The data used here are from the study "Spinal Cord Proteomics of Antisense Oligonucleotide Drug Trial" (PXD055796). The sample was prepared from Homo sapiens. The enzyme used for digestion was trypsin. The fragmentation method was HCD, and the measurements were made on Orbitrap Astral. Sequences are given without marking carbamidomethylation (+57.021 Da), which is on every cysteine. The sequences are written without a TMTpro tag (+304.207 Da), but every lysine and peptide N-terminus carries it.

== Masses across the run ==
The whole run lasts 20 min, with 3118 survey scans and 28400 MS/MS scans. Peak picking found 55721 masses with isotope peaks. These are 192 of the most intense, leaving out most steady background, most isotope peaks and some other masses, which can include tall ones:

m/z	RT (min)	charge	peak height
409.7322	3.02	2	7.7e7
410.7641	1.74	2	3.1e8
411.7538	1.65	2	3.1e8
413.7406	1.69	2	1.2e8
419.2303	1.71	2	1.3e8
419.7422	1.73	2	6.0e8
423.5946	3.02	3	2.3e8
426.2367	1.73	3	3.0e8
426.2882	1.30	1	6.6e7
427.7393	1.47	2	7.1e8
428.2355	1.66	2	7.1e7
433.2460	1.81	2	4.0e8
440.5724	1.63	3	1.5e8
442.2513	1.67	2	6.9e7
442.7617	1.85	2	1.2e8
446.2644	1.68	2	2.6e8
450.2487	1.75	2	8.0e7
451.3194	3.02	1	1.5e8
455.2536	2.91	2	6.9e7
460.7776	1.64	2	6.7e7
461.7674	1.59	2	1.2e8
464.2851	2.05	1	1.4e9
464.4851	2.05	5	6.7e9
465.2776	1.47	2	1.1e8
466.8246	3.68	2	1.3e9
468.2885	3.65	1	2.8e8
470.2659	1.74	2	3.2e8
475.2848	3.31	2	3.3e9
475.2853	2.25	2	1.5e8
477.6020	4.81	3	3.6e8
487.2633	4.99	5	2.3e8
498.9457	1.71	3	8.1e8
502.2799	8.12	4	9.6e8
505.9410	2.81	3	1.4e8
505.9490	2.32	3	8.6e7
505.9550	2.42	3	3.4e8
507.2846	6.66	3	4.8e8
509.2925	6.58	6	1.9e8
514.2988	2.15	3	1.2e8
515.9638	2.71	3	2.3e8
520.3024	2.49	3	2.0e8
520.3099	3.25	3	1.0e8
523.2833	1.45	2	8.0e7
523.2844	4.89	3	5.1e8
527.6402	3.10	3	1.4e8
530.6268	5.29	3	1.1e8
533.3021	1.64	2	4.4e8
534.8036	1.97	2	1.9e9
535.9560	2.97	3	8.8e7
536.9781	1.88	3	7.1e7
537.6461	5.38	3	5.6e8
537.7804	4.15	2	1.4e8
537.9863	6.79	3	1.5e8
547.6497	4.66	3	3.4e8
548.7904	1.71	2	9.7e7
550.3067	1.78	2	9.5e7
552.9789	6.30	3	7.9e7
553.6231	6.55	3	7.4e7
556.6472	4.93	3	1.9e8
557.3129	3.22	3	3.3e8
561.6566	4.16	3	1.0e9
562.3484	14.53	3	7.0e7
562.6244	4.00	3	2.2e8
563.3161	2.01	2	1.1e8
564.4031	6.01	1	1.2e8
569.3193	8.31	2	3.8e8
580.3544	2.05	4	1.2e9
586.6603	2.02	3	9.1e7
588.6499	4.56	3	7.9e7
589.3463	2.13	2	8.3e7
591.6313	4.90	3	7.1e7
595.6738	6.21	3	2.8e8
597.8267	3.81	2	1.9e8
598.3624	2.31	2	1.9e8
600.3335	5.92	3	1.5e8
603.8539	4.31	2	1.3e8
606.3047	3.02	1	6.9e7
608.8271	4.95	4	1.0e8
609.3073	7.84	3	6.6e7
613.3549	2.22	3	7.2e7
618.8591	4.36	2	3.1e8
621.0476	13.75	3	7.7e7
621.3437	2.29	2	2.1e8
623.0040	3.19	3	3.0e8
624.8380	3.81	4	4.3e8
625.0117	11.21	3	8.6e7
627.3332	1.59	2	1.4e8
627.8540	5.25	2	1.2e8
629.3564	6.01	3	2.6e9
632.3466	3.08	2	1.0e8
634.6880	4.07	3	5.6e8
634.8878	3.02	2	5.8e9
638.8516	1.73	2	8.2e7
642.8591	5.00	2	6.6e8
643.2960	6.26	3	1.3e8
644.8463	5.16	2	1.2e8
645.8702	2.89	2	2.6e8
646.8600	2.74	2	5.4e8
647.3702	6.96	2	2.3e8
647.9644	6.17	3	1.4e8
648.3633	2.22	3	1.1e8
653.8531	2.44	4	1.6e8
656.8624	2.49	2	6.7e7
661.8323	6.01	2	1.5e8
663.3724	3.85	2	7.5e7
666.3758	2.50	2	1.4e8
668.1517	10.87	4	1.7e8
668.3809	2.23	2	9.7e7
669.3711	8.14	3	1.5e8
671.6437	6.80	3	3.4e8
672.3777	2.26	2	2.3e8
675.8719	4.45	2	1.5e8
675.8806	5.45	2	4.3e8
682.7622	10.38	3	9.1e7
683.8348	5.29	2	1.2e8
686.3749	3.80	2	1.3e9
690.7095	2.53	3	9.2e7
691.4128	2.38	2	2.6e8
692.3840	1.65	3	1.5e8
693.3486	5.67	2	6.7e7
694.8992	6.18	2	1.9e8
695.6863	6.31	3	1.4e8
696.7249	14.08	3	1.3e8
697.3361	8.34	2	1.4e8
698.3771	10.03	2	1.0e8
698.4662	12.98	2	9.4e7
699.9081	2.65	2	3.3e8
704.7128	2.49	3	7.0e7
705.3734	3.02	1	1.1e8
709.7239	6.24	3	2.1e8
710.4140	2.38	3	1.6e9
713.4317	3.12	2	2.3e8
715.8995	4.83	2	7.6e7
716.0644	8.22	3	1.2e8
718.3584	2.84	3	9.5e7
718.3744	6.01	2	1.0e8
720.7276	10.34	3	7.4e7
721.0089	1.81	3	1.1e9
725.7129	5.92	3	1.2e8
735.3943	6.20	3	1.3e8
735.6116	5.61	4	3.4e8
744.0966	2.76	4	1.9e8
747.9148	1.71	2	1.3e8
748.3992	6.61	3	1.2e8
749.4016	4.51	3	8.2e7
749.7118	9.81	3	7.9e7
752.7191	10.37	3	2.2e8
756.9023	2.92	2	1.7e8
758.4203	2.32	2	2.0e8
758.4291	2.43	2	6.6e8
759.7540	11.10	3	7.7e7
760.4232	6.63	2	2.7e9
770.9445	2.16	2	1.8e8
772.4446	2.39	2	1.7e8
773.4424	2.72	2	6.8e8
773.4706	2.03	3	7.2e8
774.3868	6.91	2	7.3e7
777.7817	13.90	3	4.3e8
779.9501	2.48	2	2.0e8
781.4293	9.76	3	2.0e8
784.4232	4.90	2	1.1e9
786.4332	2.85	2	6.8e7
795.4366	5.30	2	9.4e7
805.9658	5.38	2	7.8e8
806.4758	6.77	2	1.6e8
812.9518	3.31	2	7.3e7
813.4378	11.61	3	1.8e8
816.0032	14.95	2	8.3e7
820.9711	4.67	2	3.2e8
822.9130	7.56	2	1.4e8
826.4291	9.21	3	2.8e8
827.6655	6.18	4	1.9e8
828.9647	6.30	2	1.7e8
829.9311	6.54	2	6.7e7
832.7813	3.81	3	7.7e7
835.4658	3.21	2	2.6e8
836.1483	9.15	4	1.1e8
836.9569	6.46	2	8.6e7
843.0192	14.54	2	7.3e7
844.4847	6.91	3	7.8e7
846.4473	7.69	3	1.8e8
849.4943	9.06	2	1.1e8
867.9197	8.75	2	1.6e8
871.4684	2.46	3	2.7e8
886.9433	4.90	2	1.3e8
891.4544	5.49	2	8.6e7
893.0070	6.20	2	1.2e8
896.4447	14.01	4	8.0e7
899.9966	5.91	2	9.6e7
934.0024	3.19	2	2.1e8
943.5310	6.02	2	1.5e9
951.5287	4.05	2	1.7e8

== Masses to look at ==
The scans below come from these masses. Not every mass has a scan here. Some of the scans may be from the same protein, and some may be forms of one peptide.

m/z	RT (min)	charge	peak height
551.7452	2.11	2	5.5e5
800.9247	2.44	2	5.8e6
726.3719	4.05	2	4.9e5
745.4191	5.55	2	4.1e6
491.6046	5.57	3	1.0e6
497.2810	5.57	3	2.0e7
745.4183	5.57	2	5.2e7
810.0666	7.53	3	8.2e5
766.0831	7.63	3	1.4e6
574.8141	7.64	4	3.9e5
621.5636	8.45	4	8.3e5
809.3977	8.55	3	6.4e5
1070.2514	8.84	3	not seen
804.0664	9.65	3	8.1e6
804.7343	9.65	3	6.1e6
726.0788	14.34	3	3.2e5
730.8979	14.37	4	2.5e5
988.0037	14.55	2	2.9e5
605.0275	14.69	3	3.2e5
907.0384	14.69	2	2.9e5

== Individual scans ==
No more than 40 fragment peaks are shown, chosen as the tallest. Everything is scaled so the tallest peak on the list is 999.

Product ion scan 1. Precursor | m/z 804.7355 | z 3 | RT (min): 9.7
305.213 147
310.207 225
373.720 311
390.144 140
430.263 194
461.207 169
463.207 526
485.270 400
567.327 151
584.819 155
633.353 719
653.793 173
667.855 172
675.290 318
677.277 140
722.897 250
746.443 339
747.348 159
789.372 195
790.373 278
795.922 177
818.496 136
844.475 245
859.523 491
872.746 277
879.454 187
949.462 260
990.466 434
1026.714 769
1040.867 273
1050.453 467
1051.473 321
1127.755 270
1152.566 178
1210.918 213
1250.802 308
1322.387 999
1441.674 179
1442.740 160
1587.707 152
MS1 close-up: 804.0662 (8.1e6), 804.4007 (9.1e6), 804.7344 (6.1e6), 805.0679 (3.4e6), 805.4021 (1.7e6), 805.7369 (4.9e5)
Annotated peaks: 463.207 [y3], 675.290 [y5], 1050.453 [y8], 633.353 [b3], 746.443 [b4], 859.523 [b5], 305.213 [whole tag]
Leading candidate: QAEILQ(deam)ESRMMIPDCQR as its M+2 isotope
Reliability: 0.75
Could also be: none

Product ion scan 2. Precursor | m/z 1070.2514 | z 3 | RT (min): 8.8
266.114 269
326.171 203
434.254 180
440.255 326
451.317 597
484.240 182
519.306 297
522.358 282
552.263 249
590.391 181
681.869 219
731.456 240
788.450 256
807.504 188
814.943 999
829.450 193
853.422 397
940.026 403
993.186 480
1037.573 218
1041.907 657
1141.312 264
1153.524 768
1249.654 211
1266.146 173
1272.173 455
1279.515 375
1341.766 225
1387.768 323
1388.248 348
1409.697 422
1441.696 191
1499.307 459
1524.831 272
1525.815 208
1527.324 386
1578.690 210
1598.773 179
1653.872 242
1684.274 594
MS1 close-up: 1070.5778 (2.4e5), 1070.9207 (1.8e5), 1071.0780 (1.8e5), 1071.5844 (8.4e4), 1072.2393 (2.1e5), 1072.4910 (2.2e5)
Annotated peaks: 451.317 [y1], 1388.248 [y18 2+], 434.254 [b1], 1598.773 [b11], 1266.146 [b16 2+], 1272.173 [y16-H2O 2+]
Leading candidate: ELTYQNTDLSEIKEEEQVK
Reliability: 0.55
Could also be: none

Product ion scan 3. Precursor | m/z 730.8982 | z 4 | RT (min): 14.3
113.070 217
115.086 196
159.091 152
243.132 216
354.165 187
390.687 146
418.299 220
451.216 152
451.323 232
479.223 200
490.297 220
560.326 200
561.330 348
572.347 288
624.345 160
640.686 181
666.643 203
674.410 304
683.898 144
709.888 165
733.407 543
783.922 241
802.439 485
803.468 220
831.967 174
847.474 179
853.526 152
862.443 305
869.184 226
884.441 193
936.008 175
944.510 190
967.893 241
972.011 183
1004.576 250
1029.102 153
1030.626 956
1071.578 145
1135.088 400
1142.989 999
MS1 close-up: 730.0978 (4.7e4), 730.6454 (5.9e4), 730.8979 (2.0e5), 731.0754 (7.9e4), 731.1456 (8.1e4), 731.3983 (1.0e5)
Annotated peaks: 451.323 [y1], 1004.576 [y6], 490.297 [b2], 561.330 [b3], 674.410 [b4], 803.468 [b5], 972.011 [y14-NH3 2+]
Leading candidate: NAALERVEELEENISHLSEK as its M+2 isotope
Reliability: 0.60
Could also be: none

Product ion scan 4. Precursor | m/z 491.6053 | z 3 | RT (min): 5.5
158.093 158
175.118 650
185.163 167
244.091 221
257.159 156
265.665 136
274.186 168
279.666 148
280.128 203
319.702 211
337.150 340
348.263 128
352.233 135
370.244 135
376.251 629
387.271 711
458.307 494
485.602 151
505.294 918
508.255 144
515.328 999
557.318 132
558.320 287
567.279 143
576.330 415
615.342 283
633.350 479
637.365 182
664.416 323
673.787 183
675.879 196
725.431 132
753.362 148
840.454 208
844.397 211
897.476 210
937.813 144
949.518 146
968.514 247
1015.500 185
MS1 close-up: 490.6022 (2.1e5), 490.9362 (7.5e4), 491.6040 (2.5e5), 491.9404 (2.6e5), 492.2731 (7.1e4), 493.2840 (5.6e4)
Annotated peaks: 175.118 [y1], 274.186 [y2], 387.271 [y3], 458.307 [y4], 515.328 [y5], 725.431 [y7], 840.454 [y8], 897.476 [y9], 968.514 [y10], 376.251 [b1], 505.294 [b2], 576.330 [b3], 633.350 [b4], 1015.500 [b8], 158.093 [y1-NH3], 257.159 [y2-NH3], 370.244 [y3-NH3], 558.320 [b3-H2O], 615.342 [b4-H2O], 485.602 [precursor-H2O 3+], 244.091 [int. AGD]
Leading candidate: AEAGDN(-nh3)LGALVR
Reliability: 0.70
Could also be: none

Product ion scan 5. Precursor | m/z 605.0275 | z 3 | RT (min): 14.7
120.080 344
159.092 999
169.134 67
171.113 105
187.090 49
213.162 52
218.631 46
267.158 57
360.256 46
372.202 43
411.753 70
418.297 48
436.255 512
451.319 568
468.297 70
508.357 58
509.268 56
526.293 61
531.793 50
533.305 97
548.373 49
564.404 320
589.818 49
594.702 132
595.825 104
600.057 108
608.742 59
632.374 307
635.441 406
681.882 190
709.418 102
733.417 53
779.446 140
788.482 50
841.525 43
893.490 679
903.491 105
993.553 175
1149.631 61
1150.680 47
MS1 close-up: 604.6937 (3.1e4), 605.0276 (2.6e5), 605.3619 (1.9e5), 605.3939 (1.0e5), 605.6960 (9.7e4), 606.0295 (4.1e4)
Annotated peaks: 451.319 [y1], 564.404 [y2], 635.441 [y3], 436.255 [b1], 533.305 [b2], 632.374 [b3], 779.446 [b4], 893.490 [b5], 171.113 [int. VA], 120.080 [F immonium], 159.092 [W immonium]
Leading candidate: MPVFNWVALK
Reliability: 0.99
Could also be: none

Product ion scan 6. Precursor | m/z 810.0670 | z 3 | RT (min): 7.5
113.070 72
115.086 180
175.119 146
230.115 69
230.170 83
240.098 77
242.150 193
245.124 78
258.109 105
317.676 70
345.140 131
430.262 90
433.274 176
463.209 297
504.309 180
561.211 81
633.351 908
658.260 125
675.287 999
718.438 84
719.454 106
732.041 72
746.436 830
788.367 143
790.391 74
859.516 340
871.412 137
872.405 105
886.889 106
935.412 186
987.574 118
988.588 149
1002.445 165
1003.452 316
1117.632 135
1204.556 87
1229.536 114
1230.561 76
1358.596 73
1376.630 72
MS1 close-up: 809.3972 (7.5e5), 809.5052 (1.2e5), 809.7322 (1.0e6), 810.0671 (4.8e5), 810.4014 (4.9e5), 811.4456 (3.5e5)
Annotated peaks: 175.119 [y1], 463.209 [y3], 675.287 [y5], 788.367 [y6], 935.412 [y7], 433.274 [b1], 504.309 [b2], 633.351 [b3], 746.436 [b4], 859.516 [b5], 561.211 [y4-NH3], 658.260 [y5-NH3], 871.412 [y7-CH4SO], 1002.445 [y8-CH4SO], 718.438 [a4], 1003.452 [y8-CH4SO isotope]
Leading candidate: QAEILQ(deam)ESRMM(ox)IPDCQR as its M+2 isotope
Reliability: 0.40
Could also be: QAEILQESRM(ox)MIPDCQR as its M+3 isotope [0.25]; QAEILQESRMM(ox)IPDCQR as its M+3 isotope [0.25]

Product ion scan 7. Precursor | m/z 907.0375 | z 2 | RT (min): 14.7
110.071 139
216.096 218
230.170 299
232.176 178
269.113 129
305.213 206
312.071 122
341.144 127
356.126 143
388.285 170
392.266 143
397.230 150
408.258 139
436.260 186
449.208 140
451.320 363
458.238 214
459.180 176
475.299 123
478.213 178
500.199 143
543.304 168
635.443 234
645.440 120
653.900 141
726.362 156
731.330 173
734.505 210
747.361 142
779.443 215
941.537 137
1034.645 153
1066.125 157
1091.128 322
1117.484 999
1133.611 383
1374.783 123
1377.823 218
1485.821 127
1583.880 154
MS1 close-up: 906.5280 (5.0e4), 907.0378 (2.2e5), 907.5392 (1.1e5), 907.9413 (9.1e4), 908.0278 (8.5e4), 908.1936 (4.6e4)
The same neutral mass as scan 5, at another charge and at about the same time. Shared peaks include that scan's b1, b4, y1 and y3.
Annotated peaks: 451.320 [y1], 635.443 [y3], 734.505 [y4], 1034.645 [y6], 1377.823 [y9], 436.260 [b1], 779.443 [b4], 408.258 [a1], 458.238 [int. PVFN], 305.213 [whole tag]
Leading candidate: MPVFNWVALK
Reliability: 0.99
Could also be: none

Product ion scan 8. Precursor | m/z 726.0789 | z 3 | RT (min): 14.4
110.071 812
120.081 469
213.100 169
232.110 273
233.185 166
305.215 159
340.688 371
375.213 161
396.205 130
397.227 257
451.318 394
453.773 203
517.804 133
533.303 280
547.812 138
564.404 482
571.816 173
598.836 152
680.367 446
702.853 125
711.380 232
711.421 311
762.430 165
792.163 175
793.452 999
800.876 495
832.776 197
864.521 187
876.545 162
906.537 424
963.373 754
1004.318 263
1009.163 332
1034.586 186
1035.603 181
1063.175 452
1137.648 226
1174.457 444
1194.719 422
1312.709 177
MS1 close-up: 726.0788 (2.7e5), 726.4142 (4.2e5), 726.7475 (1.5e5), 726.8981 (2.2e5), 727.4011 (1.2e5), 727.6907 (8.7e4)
Annotated peaks: 451.318 [y1], 564.404 [y2], 864.521 [y4], 571.816 [y6 2+], 533.303 [b2], 680.367 [b3], 793.452 [b4], 906.537 [b5], 1034.586 [b6], 1312.709 [b8], 110.071 [H immonium], 120.081 [F immonium], 305.215 [whole tag]
Leading candidate: NNFLIQMFHYIK
Reliability: 0.99
Could also be: none

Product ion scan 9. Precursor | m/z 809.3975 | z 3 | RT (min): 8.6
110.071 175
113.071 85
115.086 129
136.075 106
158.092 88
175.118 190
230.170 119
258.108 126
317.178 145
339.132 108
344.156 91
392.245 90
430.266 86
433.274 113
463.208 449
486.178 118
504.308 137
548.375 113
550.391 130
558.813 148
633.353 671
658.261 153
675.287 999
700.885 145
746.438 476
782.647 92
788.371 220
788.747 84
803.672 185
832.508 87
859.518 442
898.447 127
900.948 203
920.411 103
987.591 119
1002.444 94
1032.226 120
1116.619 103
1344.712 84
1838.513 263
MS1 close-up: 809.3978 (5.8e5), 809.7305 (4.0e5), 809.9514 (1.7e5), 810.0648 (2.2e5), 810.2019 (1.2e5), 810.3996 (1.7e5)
Annotated peaks: 175.118 [y1], 463.208 [y3], 675.287 [y5], 788.371 [y6], 433.274 [b1], 504.308 [b2], 633.353 [b3], 746.438 [b4], 859.518 [b5], 987.591 [b6], 1116.619 [b7], 158.092 [y1-NH3], 658.261 [y5-NH3], 1002.444 [y8-CH4SO], 258.108 [int. QE]
Leading candidate: QAEILQESRM(ox)MIPDCQR as its M+1 isotope
Reliability: 0.50
Could also be: QAEILQESRMM(ox)IPDCQR as its M+1 isotope [0.35]
Same sequence; the site is what is uncertain.

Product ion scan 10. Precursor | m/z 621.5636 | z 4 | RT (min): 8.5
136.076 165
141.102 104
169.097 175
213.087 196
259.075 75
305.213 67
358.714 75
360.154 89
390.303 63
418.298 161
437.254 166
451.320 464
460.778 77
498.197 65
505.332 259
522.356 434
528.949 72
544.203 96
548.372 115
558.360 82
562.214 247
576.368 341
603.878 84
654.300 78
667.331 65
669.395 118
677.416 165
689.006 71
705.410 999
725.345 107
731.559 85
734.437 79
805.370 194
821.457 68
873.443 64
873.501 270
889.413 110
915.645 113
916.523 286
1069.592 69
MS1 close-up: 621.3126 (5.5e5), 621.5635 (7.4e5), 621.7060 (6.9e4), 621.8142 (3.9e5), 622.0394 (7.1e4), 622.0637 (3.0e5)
Annotated peaks: 451.320 [y1], 522.356 [y2], 669.395 [y3], 805.370 [y11 2+], 889.413 [y13 2+], 418.298 [b1], 505.332 [b2], 576.368 [b3], 705.410 [b4], 873.501 [b6], 734.437 [y4-CH4SO], 558.360 [b3-H2O], 390.303 [a1], 548.372 [a3], 677.416 [a4], 141.102 [int. PA-CO], 169.097 [int. PA], 213.087 [int. PD], 360.154 [int. PDF], 562.214 [int. PDFSD], 136.076 [Y immonium], 305.213 [whole tag]
Leading candidate: LSAEPAPDFSDYSEM(ox)AK as its M+1 isotope
Reliability: 0.95
Could also be: none

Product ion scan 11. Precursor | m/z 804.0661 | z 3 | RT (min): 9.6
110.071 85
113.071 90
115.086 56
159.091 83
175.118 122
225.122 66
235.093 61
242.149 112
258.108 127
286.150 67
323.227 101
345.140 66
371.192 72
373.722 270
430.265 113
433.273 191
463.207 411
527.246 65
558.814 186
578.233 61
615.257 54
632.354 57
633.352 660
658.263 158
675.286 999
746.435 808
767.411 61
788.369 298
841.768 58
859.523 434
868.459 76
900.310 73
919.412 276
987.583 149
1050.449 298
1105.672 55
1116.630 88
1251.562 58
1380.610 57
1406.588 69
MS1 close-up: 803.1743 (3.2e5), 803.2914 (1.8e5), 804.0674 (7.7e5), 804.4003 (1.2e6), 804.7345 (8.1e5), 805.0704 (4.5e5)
Annotated peaks: 175.118 [y1], 463.207 [y3], 578.233 [y4], 675.286 [y5], 788.369 [y6], 919.412 [y7], 1050.449 [y8], 433.273 [b1], 633.352 [b3], 746.435 [b4], 859.523 [b5], 987.583 [b6], 1116.630 [b7], 286.150 [y2-NH3], 658.263 [y5-NH3], 242.149 [int. LQ], 258.108 [int. QE], 345.140 [int. QES], 371.192 [int. LQE]
Leading candidate: QAEILQESRMMIPDCQR as its M+1 isotope
Reliability: 0.75
Could also be: QAEILQ(deam)ESRMMIPDCQR [0.15]
A deamidated peptide is hard to tell from a heavier isotope of the unmodified one.

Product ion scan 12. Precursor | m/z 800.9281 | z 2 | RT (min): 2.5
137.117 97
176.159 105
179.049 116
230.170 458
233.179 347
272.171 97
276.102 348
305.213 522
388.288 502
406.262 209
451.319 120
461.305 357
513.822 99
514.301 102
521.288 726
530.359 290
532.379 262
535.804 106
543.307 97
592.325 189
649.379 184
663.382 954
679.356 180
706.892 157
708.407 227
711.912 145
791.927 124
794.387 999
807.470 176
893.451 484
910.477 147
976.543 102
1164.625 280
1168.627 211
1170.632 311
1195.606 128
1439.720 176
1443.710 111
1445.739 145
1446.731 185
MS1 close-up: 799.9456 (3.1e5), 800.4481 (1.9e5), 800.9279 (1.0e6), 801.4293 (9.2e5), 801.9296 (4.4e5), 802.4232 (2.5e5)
Annotated peaks: 179.049 [y1], 276.102 [y2], 708.407 [y3], 807.470 [y4], 1195.606 [y8], 406.262 [b1], 521.288 [b2], 592.325 [b3], 679.356 [b4], 794.387 [b5], 893.451 [b6], 663.382 [b7 2+], 711.912 [b8 2+], 791.927 [precursor-H2O 2+], 530.359 [int. KP], 532.379 [int. VK], 305.213 [whole tag]
Leading candidate: TDASDVKPC
Reliability: 0.99
Could also be: none

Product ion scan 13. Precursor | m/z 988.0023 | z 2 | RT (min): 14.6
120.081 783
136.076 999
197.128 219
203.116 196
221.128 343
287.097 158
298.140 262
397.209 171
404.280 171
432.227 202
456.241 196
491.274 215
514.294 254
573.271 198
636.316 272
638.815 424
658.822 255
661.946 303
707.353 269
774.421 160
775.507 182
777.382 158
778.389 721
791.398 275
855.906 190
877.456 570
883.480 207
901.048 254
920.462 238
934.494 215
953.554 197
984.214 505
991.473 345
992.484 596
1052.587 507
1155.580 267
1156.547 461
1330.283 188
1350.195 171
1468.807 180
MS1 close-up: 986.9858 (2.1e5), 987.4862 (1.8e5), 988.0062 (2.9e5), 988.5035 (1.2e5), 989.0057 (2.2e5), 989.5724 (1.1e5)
Annotated peaks: 636.316 [b3], 707.353 [b4], 778.389 [b5], 877.456 [b6], 287.097 [int. GDN], 120.081 [F immonium], 136.076 [Y immonium]
Leading candidate: DTDAAVGDNIGYITFV
Reliability: 0.75
Could also be: none

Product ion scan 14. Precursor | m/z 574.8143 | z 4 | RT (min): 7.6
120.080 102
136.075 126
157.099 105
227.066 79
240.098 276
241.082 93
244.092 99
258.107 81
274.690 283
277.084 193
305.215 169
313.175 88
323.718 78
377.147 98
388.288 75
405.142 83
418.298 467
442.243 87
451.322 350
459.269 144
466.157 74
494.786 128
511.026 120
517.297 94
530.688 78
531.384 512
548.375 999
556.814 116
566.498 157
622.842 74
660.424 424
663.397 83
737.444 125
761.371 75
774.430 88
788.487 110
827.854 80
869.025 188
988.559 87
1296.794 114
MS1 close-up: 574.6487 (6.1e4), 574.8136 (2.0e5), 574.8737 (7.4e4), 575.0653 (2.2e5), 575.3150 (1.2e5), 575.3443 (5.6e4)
Annotated peaks: 451.322 [y1], 548.375 [y2], 274.690 [y2 2+], 663.397 [y3], 418.298 [b1], 531.384 [b2], 660.424 [b3], 788.487 [b4], 988.559 [b6], 774.430 [y4-NH3], 240.098 [int. EQ-H2O], 244.092 [int. QD], 258.107 [int. EQ], 277.084 [int. M(ox)E], 405.142 [int. M(ox)EQ], 305.215 [whole tag]
Leading candidate: LLEQEALM(ox)EQQDPK
Reliability: 0.99
Could also be: none

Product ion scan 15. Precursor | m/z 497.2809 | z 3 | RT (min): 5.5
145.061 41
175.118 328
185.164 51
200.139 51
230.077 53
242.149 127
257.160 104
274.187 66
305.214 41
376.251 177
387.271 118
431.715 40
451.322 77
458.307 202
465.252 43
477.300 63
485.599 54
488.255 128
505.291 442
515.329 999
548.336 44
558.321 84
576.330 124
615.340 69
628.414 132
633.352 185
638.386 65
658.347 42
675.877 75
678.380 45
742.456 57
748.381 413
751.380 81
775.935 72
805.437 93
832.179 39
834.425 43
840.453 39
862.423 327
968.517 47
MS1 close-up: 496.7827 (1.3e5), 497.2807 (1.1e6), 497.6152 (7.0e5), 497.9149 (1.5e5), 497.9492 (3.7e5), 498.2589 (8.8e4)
Annotated peaks: 175.118 [y1], 274.187 [y2], 387.271 [y3], 458.307 [y4], 515.329 [y5], 628.414 [y6], 742.456 [y7], 376.251 [b1], 505.291 [b2], 576.330 [b3], 633.352 [b4], 748.381 [b5], 862.423 [b6], 257.160 [y2-NH3], 840.453 [y8-NH3], 968.517 [y10-NH3], 558.321 [b3-H2O], 615.340 [b4-H2O], 477.300 [a2], 548.336 [a3], 834.425 [a6], 230.077 [int. DN], 242.149 [int. LGA], 305.214 [whole tag]
Leading candidate: AEAGDNLGALVR
Reliability: 0.99
Could also be: none

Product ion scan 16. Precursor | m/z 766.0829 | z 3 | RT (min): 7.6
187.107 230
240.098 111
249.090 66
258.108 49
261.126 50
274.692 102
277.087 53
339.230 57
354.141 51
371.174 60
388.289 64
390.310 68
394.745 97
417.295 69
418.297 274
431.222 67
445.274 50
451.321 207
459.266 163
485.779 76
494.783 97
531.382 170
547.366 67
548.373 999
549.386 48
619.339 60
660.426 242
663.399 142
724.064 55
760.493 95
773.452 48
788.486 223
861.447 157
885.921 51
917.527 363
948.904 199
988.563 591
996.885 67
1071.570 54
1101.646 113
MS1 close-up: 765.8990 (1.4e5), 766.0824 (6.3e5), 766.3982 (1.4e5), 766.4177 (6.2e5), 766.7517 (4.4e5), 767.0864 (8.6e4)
The same neutral mass as scan 14, at another charge and at about the same time. Recurring here: that scan's b2, b3, b4, b6, y1, y2, y2 2+ and y3.
Annotated peaks: 451.321 [y1], 548.373 [y2], 274.692 [y2 2+], 663.399 [y3], 418.297 [b1], 531.382 [b2], 660.426 [b3], 788.486 [b4], 917.527 [b5], 988.563 [b6], 1101.646 [b7], 773.452 [y4-H2O], 760.493 [a4], 240.098 [int. EQ-H2O], 249.090 [int. M(ox)E-CO], 258.108 [int. EQ], 261.126 [int. LM(ox)], 277.087 [int. M(ox)E]
Leading candidate: LLEQEALM(ox)EQQDPK
Reliability: 0.99
Could also be: none

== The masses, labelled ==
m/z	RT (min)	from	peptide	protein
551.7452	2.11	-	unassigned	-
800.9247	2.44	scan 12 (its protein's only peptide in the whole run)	TDASDVKPC	APOH (rests on one peptide)
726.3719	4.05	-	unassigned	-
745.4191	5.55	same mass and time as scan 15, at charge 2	AEAGDNLGALVR	TUFM
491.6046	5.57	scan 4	AEAGDN(-nh3)LGALVR (uncertain)	TUFM, if the peptide is right
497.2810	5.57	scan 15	AEAGDNLGALVR	TUFM
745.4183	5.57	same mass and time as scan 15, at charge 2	AEAGDNLGALVR	TUFM
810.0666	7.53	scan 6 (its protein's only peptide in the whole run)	QAEILQ(deam)ESRMM(ox)IPDCQR as its M+2 isotope (modification uncertain)	TBCA (rests on one peptide)
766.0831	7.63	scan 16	LLEQEALM(ox)EQQDPK	FMNL2
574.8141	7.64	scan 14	LLEQEALM(ox)EQQDPK	FMNL2
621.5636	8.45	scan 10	LSAEPAPDFSDYSEM(ox)AK as its M+1 isotope	RTN4
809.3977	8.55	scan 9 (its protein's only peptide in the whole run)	QAEILQESRM(ox)MIPDCQR as its M+1 isotope (site uncertain)	TBCA (rests on one peptide)
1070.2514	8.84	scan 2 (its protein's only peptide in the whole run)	ELTYQNTDLSEIKEEEQVK (uncertain)	LRRFIP1, if the peptide is right (rests on one peptide)
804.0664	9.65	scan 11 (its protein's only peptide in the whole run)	QAEILQESRMMIPDCQR as its M+1 isotope (uncertain)	TBCA (rests on one peptide)
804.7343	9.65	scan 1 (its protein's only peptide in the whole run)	QAEILQ(deam)ESRMMIPDCQR as its M+2 isotope (uncertain)	TBCA, if the peptide is right (rests on one peptide)
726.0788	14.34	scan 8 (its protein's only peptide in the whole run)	NNFLIQMFHYIK	ASPA (rests on one peptide)
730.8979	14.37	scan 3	NAALERVEELEENISHLSEK as its M+2 isotope (uncertain)	FMNL2, if the peptide is right
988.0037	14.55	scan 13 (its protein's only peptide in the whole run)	DTDAAVGDNIGYITFV (uncertain)	ARPC2, if the peptide is right (rests on one peptide)
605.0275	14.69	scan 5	MPVFNWVALK	FMNL2
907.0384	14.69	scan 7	MPVFNWVALK	FMNL2

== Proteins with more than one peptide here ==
- Scans 5, 7, 14 and 16: 2 peptides of Formin-like protein 2 (FMNL2, Q96PY5). These scans cover residues 626-635 and 1002-1015 of its 1086 residues. Scan 3 may belong here too.